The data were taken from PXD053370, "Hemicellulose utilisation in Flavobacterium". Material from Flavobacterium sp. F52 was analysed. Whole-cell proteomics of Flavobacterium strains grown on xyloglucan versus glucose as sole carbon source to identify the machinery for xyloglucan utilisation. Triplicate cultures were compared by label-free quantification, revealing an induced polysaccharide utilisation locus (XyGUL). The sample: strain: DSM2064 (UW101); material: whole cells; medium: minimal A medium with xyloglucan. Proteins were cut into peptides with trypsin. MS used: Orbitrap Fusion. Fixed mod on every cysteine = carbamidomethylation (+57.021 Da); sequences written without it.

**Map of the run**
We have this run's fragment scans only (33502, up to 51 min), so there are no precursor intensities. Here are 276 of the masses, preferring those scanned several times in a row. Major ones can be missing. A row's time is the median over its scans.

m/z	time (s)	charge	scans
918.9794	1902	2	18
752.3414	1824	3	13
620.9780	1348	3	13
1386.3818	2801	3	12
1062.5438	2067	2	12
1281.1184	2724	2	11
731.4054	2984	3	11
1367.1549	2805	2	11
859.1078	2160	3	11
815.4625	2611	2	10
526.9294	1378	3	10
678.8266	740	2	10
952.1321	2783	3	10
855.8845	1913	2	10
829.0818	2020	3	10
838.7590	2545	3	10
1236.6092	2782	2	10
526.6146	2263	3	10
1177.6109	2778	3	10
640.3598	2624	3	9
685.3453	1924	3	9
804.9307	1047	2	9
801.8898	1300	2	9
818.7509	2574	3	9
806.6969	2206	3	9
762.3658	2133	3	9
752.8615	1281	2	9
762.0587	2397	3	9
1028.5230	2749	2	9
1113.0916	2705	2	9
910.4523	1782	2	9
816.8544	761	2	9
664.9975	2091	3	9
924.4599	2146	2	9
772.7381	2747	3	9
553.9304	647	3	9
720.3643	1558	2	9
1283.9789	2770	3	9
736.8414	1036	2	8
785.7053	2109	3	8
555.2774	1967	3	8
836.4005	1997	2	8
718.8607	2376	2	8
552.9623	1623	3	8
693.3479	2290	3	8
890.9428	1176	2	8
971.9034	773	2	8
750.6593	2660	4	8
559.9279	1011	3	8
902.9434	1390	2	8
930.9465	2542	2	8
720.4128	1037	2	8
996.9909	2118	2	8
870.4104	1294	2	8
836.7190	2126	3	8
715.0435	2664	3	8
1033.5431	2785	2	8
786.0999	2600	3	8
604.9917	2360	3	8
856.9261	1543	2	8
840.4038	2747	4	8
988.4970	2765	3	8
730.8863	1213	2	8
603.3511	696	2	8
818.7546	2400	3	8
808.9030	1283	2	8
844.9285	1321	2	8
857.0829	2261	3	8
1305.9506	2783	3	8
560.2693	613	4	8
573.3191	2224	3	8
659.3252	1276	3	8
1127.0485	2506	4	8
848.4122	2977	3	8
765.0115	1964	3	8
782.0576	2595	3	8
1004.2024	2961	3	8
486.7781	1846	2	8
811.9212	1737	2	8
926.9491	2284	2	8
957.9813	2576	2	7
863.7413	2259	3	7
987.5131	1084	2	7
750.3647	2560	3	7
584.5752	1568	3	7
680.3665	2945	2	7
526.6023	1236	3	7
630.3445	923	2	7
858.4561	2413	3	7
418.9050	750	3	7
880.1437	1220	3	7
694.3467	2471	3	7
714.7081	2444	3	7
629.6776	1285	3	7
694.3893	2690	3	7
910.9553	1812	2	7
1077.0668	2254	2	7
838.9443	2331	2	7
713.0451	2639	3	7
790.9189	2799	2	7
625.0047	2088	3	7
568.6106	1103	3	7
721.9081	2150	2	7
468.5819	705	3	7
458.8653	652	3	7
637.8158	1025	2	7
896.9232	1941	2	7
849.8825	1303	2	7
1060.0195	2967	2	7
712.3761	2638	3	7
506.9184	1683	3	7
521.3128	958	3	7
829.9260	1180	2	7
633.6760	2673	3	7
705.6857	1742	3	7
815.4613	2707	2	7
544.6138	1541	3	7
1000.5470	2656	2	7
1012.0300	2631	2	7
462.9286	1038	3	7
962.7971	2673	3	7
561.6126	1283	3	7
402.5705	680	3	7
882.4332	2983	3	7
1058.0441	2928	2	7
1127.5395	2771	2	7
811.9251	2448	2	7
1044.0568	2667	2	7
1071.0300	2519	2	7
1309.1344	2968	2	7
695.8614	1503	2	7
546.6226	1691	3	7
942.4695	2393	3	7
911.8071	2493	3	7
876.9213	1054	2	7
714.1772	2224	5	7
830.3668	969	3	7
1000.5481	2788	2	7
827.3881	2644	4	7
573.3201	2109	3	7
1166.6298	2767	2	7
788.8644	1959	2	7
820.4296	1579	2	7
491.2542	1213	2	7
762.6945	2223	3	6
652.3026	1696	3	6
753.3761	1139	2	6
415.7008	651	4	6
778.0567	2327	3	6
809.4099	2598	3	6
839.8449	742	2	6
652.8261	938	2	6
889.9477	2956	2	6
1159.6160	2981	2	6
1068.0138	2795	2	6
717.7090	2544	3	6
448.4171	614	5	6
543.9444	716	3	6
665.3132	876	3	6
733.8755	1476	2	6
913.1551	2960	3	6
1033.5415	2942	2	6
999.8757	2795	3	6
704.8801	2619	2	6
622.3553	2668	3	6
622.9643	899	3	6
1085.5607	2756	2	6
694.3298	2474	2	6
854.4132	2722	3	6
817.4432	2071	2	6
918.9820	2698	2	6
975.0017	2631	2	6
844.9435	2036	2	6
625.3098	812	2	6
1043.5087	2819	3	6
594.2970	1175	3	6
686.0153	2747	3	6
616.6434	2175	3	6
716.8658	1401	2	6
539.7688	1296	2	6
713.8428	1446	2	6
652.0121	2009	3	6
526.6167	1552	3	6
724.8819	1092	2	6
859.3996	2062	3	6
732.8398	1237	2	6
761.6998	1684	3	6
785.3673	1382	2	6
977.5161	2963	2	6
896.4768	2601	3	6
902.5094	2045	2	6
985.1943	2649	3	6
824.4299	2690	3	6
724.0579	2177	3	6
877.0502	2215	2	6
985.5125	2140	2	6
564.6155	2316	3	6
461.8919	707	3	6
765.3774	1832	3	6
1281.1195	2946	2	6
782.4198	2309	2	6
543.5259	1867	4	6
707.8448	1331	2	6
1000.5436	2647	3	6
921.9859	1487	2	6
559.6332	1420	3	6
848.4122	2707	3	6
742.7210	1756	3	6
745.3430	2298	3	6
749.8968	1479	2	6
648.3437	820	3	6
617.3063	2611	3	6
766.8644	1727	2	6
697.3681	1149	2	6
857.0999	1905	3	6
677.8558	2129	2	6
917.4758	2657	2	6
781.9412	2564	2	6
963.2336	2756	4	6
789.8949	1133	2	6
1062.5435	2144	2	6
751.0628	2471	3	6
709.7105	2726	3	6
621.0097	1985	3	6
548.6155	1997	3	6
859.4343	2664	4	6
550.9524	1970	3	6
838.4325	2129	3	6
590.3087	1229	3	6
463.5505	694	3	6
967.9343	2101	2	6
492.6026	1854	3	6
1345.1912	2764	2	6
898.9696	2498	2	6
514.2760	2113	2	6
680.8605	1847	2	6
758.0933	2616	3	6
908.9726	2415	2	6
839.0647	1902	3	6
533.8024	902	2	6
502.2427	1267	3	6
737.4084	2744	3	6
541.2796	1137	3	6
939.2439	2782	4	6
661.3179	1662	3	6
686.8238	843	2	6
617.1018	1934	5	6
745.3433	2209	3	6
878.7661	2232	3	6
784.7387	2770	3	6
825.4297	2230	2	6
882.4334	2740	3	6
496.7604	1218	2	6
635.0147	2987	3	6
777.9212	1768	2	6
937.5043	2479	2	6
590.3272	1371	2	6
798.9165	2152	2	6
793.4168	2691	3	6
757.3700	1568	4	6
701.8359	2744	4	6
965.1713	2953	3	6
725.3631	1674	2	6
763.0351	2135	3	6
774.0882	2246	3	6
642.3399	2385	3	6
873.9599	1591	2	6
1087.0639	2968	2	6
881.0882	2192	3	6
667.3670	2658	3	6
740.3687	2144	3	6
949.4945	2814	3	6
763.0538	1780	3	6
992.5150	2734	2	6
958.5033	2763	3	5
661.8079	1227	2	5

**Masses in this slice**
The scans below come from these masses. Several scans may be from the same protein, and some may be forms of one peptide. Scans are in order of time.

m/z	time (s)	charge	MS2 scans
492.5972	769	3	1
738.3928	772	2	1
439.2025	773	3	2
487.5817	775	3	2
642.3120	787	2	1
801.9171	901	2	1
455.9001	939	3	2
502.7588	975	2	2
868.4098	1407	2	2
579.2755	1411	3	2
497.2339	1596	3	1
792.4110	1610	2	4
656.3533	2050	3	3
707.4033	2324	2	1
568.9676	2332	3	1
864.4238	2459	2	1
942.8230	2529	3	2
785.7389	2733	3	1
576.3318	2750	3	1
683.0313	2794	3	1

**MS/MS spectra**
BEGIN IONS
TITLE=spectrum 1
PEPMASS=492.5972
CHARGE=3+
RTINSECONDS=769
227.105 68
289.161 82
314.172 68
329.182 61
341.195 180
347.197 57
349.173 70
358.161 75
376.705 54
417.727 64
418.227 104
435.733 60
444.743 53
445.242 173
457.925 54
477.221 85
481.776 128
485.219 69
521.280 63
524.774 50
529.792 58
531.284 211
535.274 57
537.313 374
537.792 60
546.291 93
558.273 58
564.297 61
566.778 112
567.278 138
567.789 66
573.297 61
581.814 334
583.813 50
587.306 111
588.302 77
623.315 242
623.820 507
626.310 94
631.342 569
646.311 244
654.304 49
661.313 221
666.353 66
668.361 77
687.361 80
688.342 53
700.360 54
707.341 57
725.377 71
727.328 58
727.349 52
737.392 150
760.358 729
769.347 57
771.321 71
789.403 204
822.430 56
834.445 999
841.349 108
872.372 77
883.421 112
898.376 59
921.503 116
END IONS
Matched peaks: 341.195: y3 | 537.313: y5 | 666.353: y6 | 737.392: y7 | 834.445: y8 | 417.727: y8^2+ | 481.776: y9^2+ | 546.291: y10^2+ | 581.814: y11^2+ | 631.342: y12^2+ | 314.172: b3 | 537.792: y10-NH3^2+ | 573.297: y11-NH3^2+ | 329.182: int. AEK
Interpretation: DVVAEKPAEPVHGK
How sure: 99%

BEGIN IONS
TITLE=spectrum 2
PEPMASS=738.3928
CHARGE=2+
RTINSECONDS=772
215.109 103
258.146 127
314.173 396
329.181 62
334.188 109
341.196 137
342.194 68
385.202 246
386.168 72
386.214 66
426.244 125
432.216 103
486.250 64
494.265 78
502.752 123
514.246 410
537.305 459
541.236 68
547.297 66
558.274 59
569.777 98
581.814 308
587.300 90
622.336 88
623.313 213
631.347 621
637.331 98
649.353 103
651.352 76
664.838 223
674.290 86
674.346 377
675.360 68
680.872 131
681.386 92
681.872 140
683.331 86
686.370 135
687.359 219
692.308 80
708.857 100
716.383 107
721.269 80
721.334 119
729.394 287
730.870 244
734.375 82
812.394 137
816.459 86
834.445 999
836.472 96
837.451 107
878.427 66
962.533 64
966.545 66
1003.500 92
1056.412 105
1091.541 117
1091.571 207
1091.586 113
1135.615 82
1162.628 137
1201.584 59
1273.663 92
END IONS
Same neutral mass as scan 1, in a different charge state and at about the same time. Shared peaks include scan 1's b3, y3, y5, y8, y11^2+ and y12^2+.
Matched peaks: 341.196: y3 | 537.305: y5 | 834.445: y8 | 962.533: y9 | 1091.586: y10 | 1162.628: y11 | 581.814: y11^2+ | 631.347: y12^2+ | 680.872: y13^2+ | 314.173: b3 | 385.202: b4 | 514.246: b5 | 1135.615: b11 | 622.336: y12-H2O^2+ | 729.394: prec-H2O^2+ | 258.146: int. EK | 329.181: int. AEK | 334.188: int. PVH
Interpretation: DVVAEKPAEPVHGK
How sure: 99%

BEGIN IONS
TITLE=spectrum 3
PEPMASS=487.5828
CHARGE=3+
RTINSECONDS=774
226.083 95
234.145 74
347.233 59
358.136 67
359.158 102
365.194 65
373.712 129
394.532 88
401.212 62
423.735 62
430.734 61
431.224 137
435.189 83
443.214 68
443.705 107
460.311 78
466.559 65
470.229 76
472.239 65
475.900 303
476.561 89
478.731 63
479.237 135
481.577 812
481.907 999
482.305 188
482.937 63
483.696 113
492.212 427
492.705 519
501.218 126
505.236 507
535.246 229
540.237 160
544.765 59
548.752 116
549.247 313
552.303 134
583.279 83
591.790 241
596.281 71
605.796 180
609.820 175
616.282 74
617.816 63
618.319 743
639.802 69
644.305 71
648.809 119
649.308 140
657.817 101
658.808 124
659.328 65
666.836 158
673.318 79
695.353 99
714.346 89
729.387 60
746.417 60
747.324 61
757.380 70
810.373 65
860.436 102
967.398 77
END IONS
Matched peaks: 234.145: y2 | 347.233: y3 | 460.311: y4 | 423.735: y7^2+ | 552.303: y9^2+ | 609.820: y10^2+ | 666.836: y11^2+ | 358.136: b3 | 443.705: b7^2+ | 501.218: b8^2+ | 657.817: b11^2+ | 226.083: b2-NH3 | 435.189: b7-NH3^2+ | 492.212: b8-H2O^2+ | 492.705: b8-NH3^2+ | 548.752: b9-H2O^2+ | 549.247: b9-NH3^2+ | 605.796: b10-NH3^2+ | 648.809: b11-H2O^2+ | 649.308: b11-NH3^2+ | 481.577: prec-H2O^3+ | 481.907: prec-NH3^3+
Interpretation: QNDKERDDLLSK
How sure: 99%

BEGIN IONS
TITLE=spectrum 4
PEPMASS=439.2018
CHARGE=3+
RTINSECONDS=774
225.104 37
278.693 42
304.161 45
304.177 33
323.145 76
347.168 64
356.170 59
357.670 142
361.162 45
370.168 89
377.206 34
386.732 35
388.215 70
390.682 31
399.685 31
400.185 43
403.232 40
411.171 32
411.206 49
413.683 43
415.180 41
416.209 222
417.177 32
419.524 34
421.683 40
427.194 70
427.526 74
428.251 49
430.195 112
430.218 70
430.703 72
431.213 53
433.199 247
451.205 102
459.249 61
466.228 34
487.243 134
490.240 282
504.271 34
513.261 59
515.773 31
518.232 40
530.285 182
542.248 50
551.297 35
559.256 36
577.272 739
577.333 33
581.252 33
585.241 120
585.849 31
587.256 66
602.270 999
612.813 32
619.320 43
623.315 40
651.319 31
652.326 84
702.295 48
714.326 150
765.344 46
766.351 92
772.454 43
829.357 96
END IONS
Matched peaks: 304.161: y2 | 490.240: y3 | 577.272: y4 | 714.326: y5 | 357.670: y5^2+ | 829.357: y6 | 415.180: y6^2+ | 416.209: b4 | 487.243: b5 | 602.270: b6 | 370.168: b7^2+ | 413.683: b8^2+ | 559.256: y4-H2O | 585.241: b6-NH3 | 361.162: b7-H2O^2+ | 388.215: a4 | 459.249: a5 | 433.199: prec-H2O^3+
Interpretation: RGMAADHSWER
How sure: 99%

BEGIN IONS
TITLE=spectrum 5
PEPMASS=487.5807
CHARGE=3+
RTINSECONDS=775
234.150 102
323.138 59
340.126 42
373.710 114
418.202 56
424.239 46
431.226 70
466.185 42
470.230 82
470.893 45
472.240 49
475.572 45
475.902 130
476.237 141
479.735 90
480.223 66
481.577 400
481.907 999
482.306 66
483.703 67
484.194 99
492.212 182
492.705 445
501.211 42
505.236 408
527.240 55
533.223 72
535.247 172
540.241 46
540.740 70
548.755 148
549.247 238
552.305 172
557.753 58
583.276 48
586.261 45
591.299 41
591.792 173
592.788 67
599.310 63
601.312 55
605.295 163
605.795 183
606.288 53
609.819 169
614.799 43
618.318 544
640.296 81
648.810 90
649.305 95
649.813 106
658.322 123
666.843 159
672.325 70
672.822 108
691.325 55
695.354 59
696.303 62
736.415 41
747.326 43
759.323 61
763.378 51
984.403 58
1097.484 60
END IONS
The same precursor as scan 3 and at about the same time. The peaks in common include that scan's b8^2+, y9^2+, y10^2+ and y11^2+.
Matched peaks: 552.305: y9^2+ | 609.819: y10^2+ | 666.843: y11^2+ | 501.211: b8^2+ | 557.753: b9^2+ | 601.312: y10-NH3^2+ | 658.322: y11-NH3^2+ | 340.126: b3-H2O | 984.403: b8-NH3 | 492.212: b8-H2O^2+ | 492.705: b8-NH3^2+ | 1097.484: b9-NH3 | 548.755: b9-H2O^2+ | 549.247: b9-NH3^2+ | 605.295: b10-H2O^2+ | 605.795: b10-NH3^2+ | 648.810: b11-H2O^2+ | 649.305: b11-NH3^2+ | 481.577: prec-H2O^3+ | 481.907: prec-NH3^3+
Interpretation: QNDKERDDLLSK
How sure: 90%

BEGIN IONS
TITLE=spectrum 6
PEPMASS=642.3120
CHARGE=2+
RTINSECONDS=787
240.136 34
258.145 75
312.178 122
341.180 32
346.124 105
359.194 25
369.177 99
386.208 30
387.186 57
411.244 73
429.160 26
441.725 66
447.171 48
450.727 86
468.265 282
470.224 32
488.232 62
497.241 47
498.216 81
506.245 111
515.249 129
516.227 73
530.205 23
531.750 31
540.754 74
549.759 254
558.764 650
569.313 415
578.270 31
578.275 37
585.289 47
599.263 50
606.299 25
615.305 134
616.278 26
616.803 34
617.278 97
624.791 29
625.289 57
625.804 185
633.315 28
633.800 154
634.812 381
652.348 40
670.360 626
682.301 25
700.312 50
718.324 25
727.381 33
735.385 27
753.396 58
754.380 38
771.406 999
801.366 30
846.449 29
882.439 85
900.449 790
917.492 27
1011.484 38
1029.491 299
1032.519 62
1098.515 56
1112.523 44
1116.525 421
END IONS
Matched peaks: 846.449: y7 | 917.492: y8 | 1032.519: y9 | 585.289: y10^2+ | 900.449: y8-NH3 | 633.315: prec-H2O^2+ | 633.800: prec-NH3^2+
Interpretation: NHDAVEETQLK
How sure: 90%

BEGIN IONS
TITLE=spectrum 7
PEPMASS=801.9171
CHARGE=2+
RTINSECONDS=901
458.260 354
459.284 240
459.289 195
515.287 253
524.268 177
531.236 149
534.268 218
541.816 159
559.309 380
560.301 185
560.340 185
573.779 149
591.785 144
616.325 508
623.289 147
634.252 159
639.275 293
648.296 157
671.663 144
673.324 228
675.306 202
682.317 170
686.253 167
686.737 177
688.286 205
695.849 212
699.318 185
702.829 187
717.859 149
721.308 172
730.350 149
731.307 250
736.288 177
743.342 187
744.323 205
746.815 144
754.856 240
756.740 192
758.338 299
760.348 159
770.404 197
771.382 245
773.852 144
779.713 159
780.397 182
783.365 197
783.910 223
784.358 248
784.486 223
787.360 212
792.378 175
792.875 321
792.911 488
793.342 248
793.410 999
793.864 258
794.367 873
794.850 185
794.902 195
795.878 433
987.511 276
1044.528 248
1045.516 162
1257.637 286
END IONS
Matched peaks: 459.289: y4 | 560.340: y5 | 987.511: y9 | 1044.528: y10 | 458.260: b4 | 559.309: b5 | 616.325: b6 | 1257.637: b12 | 792.911: prec-H2O^2+ | 793.410: prec-NH3^2+
Interpretation: KSELTGPSNETIAQK
How sure: 90%

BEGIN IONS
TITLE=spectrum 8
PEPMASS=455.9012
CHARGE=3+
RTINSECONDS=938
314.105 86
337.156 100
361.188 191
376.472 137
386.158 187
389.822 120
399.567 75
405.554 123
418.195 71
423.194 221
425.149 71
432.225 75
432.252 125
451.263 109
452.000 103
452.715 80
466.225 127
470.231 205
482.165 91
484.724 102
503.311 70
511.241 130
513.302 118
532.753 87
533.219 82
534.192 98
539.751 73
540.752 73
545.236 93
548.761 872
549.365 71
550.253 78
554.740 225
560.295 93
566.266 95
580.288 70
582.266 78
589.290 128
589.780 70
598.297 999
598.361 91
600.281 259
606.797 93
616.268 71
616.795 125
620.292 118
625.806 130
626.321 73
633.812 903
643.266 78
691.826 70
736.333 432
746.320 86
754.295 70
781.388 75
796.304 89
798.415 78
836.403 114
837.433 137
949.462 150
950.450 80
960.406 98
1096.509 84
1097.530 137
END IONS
Matched peaks: 470.231: y4 | 736.333: y6 | 1096.509: y9 | 548.761: y9^2+ | 598.297: y10^2+ | 633.812: y11^2+ | 466.225: y8-H2O^2+ | 539.751: y9-H2O^2+ | 589.290: y10-H2O^2+ | 589.780: y10-NH3^2+ | 361.188: int. VFN | 432.225: int. AVFN
Interpretation: VAVFNVHEHEGK
How sure: 99%

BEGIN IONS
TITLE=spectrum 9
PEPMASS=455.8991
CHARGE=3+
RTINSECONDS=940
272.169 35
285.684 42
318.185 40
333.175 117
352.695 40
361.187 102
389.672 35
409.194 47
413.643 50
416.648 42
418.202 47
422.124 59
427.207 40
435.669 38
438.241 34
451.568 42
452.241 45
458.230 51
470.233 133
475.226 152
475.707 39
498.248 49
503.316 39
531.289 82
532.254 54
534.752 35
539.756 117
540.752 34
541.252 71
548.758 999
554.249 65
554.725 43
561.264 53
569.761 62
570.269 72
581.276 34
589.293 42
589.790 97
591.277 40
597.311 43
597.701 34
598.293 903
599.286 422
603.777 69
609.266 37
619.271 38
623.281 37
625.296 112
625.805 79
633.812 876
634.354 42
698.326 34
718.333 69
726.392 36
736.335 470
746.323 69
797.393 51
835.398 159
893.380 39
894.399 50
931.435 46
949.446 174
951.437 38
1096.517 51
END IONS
Same precursor as scan 8 and at about the same time. Recurring here: scan 8's y4, y6, y9, y9^2+, y10^2+ and y11^2+.
Matched peaks: 333.175: y3 | 470.233: y4 | 736.335: y6 | 835.398: y7 | 418.202: y7^2+ | 949.446: y8 | 475.226: y8^2+ | 1096.517: y9 | 548.758: y9^2+ | 598.293: y10^2+ | 633.812: y11^2+ | 531.289: b5 | 409.194: y7-H2O^2+ | 931.435: y8-H2O | 539.756: y9-H2O^2+ | 589.293: y10-H2O^2+ | 625.296: y11-NH3^2+ | 361.187: int. VFN
Interpretation: VAVFNVHEHEGK
How sure: 99%

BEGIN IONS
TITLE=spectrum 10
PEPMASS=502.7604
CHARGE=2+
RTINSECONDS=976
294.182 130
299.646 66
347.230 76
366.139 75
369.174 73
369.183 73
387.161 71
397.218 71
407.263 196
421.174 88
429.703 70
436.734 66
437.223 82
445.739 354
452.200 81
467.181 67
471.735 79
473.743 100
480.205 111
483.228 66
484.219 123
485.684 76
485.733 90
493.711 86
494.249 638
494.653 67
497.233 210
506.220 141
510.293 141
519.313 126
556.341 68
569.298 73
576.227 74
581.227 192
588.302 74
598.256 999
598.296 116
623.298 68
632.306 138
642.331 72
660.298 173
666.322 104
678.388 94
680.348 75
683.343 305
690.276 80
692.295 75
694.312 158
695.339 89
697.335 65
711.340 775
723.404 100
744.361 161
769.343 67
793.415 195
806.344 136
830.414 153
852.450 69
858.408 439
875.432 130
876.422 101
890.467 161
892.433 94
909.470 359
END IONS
Matched peaks: 294.182: y2 | 407.263: y3 | 678.388: y5 | 793.415: y6 | 397.218: y6^2+ | 890.467: y7 | 445.739: y7^2+ | 483.228: b4 | 598.256: b5 | 711.340: b6 | 858.408: b7 | 429.703: b7^2+ | 436.734: y7-H2O^2+ | 437.223: y7-NH3^2+ | 581.227: b5-NH3 | 694.312: b6-NH3 | 683.343: a6 | 830.414: a7 | 494.249: prec-NH3^2+ | 369.183: int. PDR | 387.161: int. DRD | 744.361: int. PDRDIF
Interpretation: NPDRDIFK
How sure: 99%

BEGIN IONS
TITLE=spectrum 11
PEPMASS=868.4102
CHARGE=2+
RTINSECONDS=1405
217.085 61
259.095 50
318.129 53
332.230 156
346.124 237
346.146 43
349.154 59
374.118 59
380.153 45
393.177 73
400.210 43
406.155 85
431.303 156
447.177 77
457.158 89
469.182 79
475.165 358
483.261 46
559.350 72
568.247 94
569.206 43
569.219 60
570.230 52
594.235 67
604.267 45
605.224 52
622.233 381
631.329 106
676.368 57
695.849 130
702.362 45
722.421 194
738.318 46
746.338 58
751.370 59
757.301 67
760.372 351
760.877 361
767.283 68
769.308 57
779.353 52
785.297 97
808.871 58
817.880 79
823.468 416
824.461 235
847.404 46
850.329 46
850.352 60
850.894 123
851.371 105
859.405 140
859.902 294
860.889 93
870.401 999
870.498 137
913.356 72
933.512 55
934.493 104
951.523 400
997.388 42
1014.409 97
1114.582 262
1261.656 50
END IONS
Matched peaks: 332.230: y3 | 431.303: y4 | 559.350: y5 | 722.421: y6 | 823.468: y7 | 951.523: y8 | 1114.582: y9 | 1261.656: y10 | 631.329: y10^2+ | 695.849: y11^2+ | 760.372: y12^2+ | 817.880: y13^2+ | 217.085: b2 | 346.124: b3 | 475.165: b4 | 622.233: b5 | 785.297: b6 | 913.356: b7 | 1014.409: b8 | 933.512: y8-H2O | 934.493: y8-NH3 | 751.370: y12-H2O^2+ | 808.871: y13-H2O^2+ | 457.158: b4-H2O | 767.283: b6-H2O | 997.388: b8-NH3 | 318.129: a3 | 594.235: a5 | 757.301: a6 | 859.405: prec-H2O^2+ | 859.902: prec-NH3^2+ | 374.118: int. DEE | 393.177: int. YQT | 569.219: int. EEFY | 760.877: y12^2+ M+1
Interpretation: TDEEFYQTYQVGKK
How sure: 99%

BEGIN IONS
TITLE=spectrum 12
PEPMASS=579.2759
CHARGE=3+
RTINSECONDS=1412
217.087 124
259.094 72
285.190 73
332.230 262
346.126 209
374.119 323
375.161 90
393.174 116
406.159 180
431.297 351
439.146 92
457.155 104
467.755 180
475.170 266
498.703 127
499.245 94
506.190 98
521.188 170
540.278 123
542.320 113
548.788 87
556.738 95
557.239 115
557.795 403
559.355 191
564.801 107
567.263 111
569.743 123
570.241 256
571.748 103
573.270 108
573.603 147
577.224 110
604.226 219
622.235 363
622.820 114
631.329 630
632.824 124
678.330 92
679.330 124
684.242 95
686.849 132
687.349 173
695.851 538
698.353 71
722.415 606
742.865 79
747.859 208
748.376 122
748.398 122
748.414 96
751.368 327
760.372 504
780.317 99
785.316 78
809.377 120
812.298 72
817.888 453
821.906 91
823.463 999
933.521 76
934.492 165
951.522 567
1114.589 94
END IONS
The same neutral mass as scan 11, in a different charge state and at about the same time. The peaks in common include scan 11's y6, y7, y8, y9, y10^2+, y11^2+, y12^2+ and y13^2+.
Matched peaks: 332.230: y3 | 431.297: y4 | 559.355: y5 | 722.415: y6 | 823.463: y7 | 951.522: y8 | 1114.589: y9 | 557.795: y9^2+ | 631.329: y10^2+ | 695.851: y11^2+ | 760.372: y12^2+ | 817.888: y13^2+ | 346.126: b3 | 475.170: b4 | 622.235: b5 | 542.320: y5-NH3 | 933.521: y8-H2O | 934.492: y8-NH3 | 467.755: y8-NH3^2+ | 548.788: y9-H2O^2+ | 622.820: y10-NH3^2+ | 686.849: y11-H2O^2+ | 687.349: y11-NH3^2+ | 751.368: y12-H2O^2+ | 809.377: y13-NH3^2+ | 457.155: b4-H2O | 604.226: b5-H2O | 573.270: prec-H2O^3+ | 573.603: prec-NH3^3+ | 259.094: int. EE | 285.190: int. VGK | 374.119: int. DEE | 393.174: int. YQT | 406.159: int. EEF | 521.188: int. DEEF
Interpretation: TDEEFYQTYQVGKK
How sure: 99%

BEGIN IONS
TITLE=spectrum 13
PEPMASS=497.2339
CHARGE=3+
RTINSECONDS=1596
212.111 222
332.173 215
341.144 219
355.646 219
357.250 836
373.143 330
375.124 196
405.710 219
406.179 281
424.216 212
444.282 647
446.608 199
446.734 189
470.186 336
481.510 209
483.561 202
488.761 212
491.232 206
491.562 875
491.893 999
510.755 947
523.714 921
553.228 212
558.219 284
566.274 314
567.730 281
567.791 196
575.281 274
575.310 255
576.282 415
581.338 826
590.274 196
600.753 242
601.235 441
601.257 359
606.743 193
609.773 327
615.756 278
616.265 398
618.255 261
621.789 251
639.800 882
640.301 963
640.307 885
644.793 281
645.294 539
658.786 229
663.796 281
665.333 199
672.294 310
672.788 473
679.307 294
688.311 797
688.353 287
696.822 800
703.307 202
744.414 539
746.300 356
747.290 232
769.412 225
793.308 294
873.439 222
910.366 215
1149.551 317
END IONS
Matched peaks: 357.250: y3 | 444.282: y4 | 581.338: y5 | 744.414: y6 | 873.439: y7 | 510.755: y8^2+ | 1149.551: y9 | 575.281: y9^2+ | 639.800: y10^2+ | 696.822: y11^2+ | 341.144: b3 | 470.186: b4 | 746.300: b6 | 523.714: b8^2+ | 615.756: b10^2+ | 672.294: b11^2+ | 566.274: y9-H2O^2+ | 688.311: y11-NH3^2+ | 558.219: b9-H2O^2+ | 606.743: b10-H2O^2+ | 491.232: prec-H2O^3+ | 491.562: prec-NH3^3+ | 491.893: prec-NH3^3+ M+1 | 640.301: y10^2+ M+1 | 640.307: y10^2+ M+1
Interpretation: PNEEFEYHSPLK
How sure: 99%

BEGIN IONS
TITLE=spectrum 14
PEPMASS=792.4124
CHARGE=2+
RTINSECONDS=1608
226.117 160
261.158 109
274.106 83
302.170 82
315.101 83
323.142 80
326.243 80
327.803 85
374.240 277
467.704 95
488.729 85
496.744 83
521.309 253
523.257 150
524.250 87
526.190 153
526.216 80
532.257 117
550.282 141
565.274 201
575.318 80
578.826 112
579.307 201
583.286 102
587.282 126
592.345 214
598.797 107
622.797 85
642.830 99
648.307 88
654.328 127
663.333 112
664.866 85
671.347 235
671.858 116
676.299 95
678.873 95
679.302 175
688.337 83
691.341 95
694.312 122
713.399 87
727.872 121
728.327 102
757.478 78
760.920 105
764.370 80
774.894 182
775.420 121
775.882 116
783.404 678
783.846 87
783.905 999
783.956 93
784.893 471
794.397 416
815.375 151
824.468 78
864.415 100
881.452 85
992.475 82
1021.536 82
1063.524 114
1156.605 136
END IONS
Matched peaks: 261.158: y2 | 374.240: y3 | 521.309: y4 | 592.345: y5 | 1156.605: y10 | 642.830: y11^2+ | 671.347: y12^2+ | 565.274: b5 | 694.312: b6 | 864.415: b8 | 992.475: b9 | 496.744: b9^2+ | 1063.524: b10 | 532.257: b10^2+ | 575.318: y5-NH3 | 676.299: b6-H2O | 523.257: b10-H2O^2+ | 783.404: prec-H2O^2+ | 783.905: prec-NH3^2+
Interpretation: EIGQHEVAQAFLNK
How sure: 99%
From: NAD(P)H-dependent FMN reductase (SAMN02927916_1453, A0ABY0LI47, Flavobacterium anhuiense)

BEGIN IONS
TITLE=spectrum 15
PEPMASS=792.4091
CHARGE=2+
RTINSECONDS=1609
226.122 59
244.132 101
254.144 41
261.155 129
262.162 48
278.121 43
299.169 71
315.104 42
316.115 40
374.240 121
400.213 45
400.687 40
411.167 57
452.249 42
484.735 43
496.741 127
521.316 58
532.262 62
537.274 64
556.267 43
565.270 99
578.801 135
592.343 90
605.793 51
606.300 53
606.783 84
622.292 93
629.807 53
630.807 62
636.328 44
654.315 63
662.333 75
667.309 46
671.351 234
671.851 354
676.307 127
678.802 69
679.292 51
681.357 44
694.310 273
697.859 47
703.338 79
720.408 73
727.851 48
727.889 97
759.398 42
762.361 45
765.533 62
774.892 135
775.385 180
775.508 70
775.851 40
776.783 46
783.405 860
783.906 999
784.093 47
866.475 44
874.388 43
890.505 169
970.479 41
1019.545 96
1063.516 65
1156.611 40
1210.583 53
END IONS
Same precursor as scan 14 and at about the same time. Recurring here: that scan's b10, b10^2+, y2, y3, y4, y5, y10 and y12^2+.
Matched peaks: 261.155: y2 | 374.240: y3 | 521.316: y4 | 592.343: y5 | 720.408: y6 | 890.505: y8 | 1019.545: y9 | 1156.611: y10 | 578.801: y10^2+ | 671.351: y12^2+ | 727.889: y13^2+ | 565.270: b5 | 694.310: b6 | 496.741: b9^2+ | 1063.516: b10 | 532.262: b10^2+ | 1210.583: b11 | 605.793: b11^2+ | 662.333: b12^2+ | 244.132: y2-NH3 | 676.307: b6-H2O | 775.385: b7-H2O | 537.274: a5 | 783.405: prec-H2O^2+ | 783.906: prec-NH3^2+ | 299.169: int. IGQ | 606.300: b11^2+ M+1 | 671.851: y12^2+ M+1
Interpretation: EIGQHEVAQAFLNK
How sure: 99%
From: NAD(P)H-dependent FMN reductase (SAMN02927916_1453, A0ABY0LI47, Flavobacterium anhuiense)

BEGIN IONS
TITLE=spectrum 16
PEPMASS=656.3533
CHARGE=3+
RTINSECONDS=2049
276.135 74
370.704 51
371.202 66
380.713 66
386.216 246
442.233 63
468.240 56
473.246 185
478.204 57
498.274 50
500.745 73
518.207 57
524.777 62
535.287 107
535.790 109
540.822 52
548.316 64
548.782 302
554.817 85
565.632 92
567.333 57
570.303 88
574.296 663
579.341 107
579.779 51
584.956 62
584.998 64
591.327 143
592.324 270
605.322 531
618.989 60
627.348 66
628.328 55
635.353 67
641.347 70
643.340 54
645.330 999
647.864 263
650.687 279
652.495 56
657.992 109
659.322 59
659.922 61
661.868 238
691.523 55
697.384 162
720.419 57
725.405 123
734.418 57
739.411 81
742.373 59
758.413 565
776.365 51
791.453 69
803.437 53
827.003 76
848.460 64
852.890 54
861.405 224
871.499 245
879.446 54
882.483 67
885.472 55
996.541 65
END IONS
Matched peaks: 386.216: y4 | 473.246: y5 | 574.296: y6 | 645.330: y7 | 758.413: y8 | 871.499: y9 | 739.411: y14^2+ | 803.437: y15^2+ | 548.782: b9^2+ | 605.322: b10^2+ | 661.868: b11^2+ | 697.384: b12^2+ | 370.704: y8-H2O^2+ | 371.202: y8-NH3^2+ | 650.687: prec-NH3^3+ | 276.135: int. FQ
Interpretation: DVFQHKPMLLLATSPGGR
How sure: 90%
From: NAD(P)H-dependent FMN reductase (SAMN02927916_1453, A0ABY0LI47, Flavobacterium anhuiense)

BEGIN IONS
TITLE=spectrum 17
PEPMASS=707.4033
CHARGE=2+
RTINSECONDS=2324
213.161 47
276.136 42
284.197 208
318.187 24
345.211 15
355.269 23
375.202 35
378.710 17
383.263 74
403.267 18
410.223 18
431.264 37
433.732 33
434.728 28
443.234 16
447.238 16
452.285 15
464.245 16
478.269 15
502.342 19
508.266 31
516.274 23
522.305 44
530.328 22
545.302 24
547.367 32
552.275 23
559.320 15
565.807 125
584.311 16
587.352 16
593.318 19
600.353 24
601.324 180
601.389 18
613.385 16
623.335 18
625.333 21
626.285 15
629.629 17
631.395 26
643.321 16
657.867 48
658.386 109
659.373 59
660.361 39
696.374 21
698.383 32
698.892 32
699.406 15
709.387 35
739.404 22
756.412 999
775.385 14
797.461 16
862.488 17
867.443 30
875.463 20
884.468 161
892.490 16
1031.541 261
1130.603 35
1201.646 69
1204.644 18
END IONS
Matched peaks: 522.305: y4 | 756.412: y6 | 378.710: y6^2+ | 884.468: y7 | 1031.541: y8 | 516.274: y8^2+ | 1130.603: y9 | 565.807: y9^2+ | 1201.646: y10 | 601.324: y10^2+ | 657.867: y11^2+ | 213.161: b2 | 284.197: b3 | 383.263: b4 | 530.328: b5 | 658.386: b6 | 892.490: b8 | 867.443: y7-NH3 | 433.732: y7-H2O^2+ | 875.463: b8-NH3 | 355.269: a4 | 698.892: prec-NH3^2+ | 375.202: int. VFQ | 431.264: int. LAVF
Interpretation: VLAVFQPHLFSR
How sure: 99%
From: UDP-N-acetylmuramate--L-alanine ligase (murC, A0A2N9P7T8, Flavobacterium columnare)

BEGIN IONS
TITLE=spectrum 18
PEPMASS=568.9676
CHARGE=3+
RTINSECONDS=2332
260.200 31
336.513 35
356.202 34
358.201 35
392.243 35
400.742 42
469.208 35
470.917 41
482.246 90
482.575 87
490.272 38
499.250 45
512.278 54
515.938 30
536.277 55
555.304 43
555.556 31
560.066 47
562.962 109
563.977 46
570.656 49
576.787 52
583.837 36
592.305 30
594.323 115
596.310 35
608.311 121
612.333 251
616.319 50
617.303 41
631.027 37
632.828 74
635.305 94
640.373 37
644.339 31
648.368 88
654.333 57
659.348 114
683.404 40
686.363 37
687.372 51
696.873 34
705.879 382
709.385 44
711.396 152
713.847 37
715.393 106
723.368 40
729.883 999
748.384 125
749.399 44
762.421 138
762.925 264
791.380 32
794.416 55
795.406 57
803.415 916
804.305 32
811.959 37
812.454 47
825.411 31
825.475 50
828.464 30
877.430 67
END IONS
Matched peaks: 260.200: y2 | 635.305: y5 | 748.384: y6 | 877.430: y7 | 608.311: y10^2+ | 686.363: y11^2+ | 729.883: y12^2+ | 803.415: y13^2+ | 490.272: b4 | 715.393: b6 | 358.201: b6^2+ | 828.464: b7 | 723.368: b12^2+ | 617.303: y5-H2O | 794.416: y13-H2O^2+ | 562.962: prec-H2O^3+
Interpretation: VFSRPQIELEDMLK
How sure: 99%

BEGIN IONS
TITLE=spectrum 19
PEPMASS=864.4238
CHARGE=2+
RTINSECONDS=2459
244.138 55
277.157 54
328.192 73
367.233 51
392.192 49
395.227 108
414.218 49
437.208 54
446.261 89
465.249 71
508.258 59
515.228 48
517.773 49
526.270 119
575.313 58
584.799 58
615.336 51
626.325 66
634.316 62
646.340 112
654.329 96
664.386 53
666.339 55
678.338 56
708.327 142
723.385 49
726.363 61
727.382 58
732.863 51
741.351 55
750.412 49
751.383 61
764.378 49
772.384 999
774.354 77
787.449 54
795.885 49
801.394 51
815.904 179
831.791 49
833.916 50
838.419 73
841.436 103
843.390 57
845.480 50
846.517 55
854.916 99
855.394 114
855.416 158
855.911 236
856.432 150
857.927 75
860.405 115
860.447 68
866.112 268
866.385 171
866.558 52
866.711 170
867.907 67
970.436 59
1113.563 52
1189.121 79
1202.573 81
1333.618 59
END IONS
Matched peaks: 446.261: y4 | 575.313: y5 | 646.340: y6 | 1202.573: y11 | 1333.618: y12 | 772.384: y14^2+ | 815.904: y15^2+ | 395.227: b4 | 526.270: b5 | 654.329: b6 | 508.258: b5-H2O | 708.327: b7-NH3 | 367.233: a4 | 855.416: prec-H2O^2+ | 855.911: prec-NH3^2+
Interpretation: PSPLMQADEIAEAVEK
How sure: 99%
From: Oxidoreductase YdhF (ydhF, A0AAC9GI53, Flavobacterium anhuiense)

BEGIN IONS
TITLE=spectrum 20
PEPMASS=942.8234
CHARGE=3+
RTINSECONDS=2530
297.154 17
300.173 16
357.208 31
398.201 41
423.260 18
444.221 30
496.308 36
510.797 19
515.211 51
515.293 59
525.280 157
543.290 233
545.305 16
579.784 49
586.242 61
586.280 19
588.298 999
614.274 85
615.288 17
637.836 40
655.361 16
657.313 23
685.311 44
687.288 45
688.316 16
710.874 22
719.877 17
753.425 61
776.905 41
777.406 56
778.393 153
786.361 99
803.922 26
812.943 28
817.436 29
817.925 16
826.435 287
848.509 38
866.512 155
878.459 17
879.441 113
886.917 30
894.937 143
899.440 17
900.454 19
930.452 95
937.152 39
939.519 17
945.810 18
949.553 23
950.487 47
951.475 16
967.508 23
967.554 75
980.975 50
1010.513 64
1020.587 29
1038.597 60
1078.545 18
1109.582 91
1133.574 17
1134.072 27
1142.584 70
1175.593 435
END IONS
Matched peaks: 423.260: y3 | 778.393: y6 | 879.441: y7 | 950.487: y8 | 1078.545: y9 | 1175.593: y10 | 588.298: y10^2+ | 637.836: y11^2+ | 894.937: y16^2+ | 930.452: y17^2+ | 980.975: y18^2+ | 1142.584: y21^2+ | 300.173: b2 | 444.221: b4 | 543.290: b5 | 753.425: b7 | 866.512: b8 | 967.554: b9 | 1038.597: b10 | 579.784: y10-NH3^2+ | 1133.574: y21-H2O^2+ | 1134.072: y21-NH3^2+ | 525.280: b5-H2O | 848.509: b8-H2O | 949.553: b9-H2O | 1020.587: b10-H2O | 515.293: a5 | 937.152: prec-NH3^3+ | 297.154: int. PQA | 398.201: int. PQAT | 496.308: int. PLLTA | 515.211: int. PSSEN | 614.274: int. PSSENV
Interpretation: LWGSVPLLTAPSSENVPQATPEEIYK
How sure: 99%

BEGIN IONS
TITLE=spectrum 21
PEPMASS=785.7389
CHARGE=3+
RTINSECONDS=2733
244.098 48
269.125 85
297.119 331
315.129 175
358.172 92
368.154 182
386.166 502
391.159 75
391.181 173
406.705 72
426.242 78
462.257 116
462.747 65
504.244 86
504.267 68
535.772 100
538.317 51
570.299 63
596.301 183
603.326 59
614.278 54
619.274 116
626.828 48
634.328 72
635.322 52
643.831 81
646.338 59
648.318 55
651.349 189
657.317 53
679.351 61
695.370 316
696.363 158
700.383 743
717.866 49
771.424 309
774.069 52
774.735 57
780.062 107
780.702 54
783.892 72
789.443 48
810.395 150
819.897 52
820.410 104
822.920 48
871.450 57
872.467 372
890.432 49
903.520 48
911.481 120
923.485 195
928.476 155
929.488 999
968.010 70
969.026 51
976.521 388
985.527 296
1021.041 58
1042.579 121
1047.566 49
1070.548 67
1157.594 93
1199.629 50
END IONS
Matched peaks: 391.181: y3 | 504.267: y4 | 603.326: y5 | 700.383: y6 | 771.424: y7 | 872.467: y8 | 929.488: y9 | 1042.579: y10 | 1157.594: y11 | 985.527: y18^2+ | 1021.041: y19^2+ | 315.129: b3 | 386.166: b4 | 596.301: b6 | 695.370: b7 | 810.395: b8 | 923.485: b9 | 1070.548: b10 | 911.481: y9-H2O | 570.299: y11-H2O^2+ | 634.328: y12-H2O^2+ | 871.450: y16-H2O^2+ | 928.476: y17-NH3^2+ | 976.521: y18-H2O^2+ | 1047.566: y20-H2O^2+ | 297.119: b3-H2O | 368.154: b4-H2O | 358.172: a4 | 780.062: prec-NH3^3+ | 391.159: int. FQD | 504.244: int. DLFQ
Interpretation: ENAAPIVDLFQDLGTAPVIDEK
How sure: 99%

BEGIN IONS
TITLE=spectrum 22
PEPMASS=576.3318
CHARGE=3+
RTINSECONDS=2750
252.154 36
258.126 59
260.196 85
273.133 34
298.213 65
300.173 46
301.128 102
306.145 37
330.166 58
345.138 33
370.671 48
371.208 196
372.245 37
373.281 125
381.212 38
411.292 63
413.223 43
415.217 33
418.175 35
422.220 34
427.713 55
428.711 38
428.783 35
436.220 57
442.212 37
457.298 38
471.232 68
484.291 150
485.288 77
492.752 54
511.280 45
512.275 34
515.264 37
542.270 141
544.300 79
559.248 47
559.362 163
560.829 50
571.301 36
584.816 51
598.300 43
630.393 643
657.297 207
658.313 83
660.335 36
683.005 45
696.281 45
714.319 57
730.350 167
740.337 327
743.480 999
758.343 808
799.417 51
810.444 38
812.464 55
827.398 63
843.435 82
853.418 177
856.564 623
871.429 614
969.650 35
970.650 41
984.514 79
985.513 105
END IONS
Matched peaks: 260.196: y2 | 373.281: y3 | 559.362: y4 | 630.393: y5 | 743.480: y6 | 372.245: y6^2+ | 856.564: y7 | 428.783: y7^2+ | 969.650: y8 | 301.128: b2 | 471.232: b4 | 542.270: b5 | 657.297: b6 | 758.343: b7 | 871.429: b8 | 436.220: b8^2+ | 984.514: b9 | 492.752: b9^2+ | 584.816: b11^2+ | 740.337: b7-H2O | 370.671: b7-H2O^2+ | 853.418: b8-H2O | 273.133: a2 | 730.350: a7 | 843.435: a8 | 298.213: int. LLA | 330.166: int. DTL | 345.138: int. GADT | 371.208: int. LAW | 484.291: int. LLAW | 970.650: y8 M+1
Interpretation: YHLGADTLLLAWILK
How sure: 99%
From: Oxidoreductase YdhF (ydhF, A0AAC9GI53, Flavobacterium anhuiense)

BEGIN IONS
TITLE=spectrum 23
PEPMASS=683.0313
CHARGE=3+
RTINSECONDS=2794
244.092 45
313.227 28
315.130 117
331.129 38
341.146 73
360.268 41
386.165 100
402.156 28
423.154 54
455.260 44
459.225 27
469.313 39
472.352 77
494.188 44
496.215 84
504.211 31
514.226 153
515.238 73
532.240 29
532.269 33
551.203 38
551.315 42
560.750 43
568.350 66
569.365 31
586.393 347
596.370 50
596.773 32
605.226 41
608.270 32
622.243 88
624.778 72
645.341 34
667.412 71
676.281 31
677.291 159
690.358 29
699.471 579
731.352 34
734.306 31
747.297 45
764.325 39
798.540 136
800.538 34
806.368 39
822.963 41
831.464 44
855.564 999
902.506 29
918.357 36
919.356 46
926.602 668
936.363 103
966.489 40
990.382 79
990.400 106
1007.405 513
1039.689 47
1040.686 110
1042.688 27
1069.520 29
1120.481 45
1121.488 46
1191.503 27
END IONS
Matched peaks: no assignments
Interpretation: not identified
Several fragments fit a peptide of similar m/z: DGAAAQYGSDAIAGVINIVLK (3+), giving 244.092: b3 | 315.130: b4 | 386.165: b5 | 472.352: y4 | 514.226: b6 | 586.393: y5 | 677.291: b7 | 699.471: y6 | 734.306: b8 | 798.540: y7 | 855.564: y8 | 926.602: y9 | 936.363: b10 | 1007.405: b11 | 1039.689: y10

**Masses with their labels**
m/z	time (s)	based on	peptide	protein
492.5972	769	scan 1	DVVAEKPAEPVHGK	-
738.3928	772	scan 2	DVVAEKPAEPVHGK	-
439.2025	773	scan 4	RGMAADHSWER	-
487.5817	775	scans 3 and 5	QNDKERDDLLSK	-
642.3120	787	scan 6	NHDAVEETQLK	-
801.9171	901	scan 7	KSELTGPSNETIAQK	-
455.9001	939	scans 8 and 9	VAVFNVHEHEGK	-
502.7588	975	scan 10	NPDRDIFK	-
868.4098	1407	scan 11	TDEEFYQTYQVGKK	-
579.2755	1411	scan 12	TDEEFYQTYQVGKK	-
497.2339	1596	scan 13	PNEEFEYHSPLK	-
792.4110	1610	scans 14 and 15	EIGQHEVAQAFLNK	NAD(P)H-dependent FMN reductase (A0ABY0LI47)
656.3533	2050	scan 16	DVFQHKPMLLLATSPGGR	NAD(P)H-dependent FMN reductase (A0ABY0LI47)
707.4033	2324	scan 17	VLAVFQPHLFSR	murC
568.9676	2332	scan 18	VFSRPQIELEDMLK	-
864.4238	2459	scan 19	PSPLMQADEIAEAVEK	ydhF
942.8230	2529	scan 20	LWGSVPLLTAPSSENVPQATPEEIYK	-
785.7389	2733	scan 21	ENAAPIVDLFQDLGTAPVIDEK	-
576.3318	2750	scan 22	YHLGADTLLLAWILK	ydhF
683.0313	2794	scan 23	unknown	-

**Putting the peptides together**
- Scans 14, 15 and 16: 2 peptides of NAD(P)H-dependent FMN reductase (SAMN02927916_1453, A0ABY0LI47, Flavobacterium anhuiense). These scans cover residues 52-65 and 100-117 of its 174 residues.
- Scans 19 and 22: 2 peptides of Oxidoreductase YdhF (ydhF, A0AAC9GI53, Flavobacterium anhuiense). These scans cover residues 126-141 and 231-245 of its 291 residues.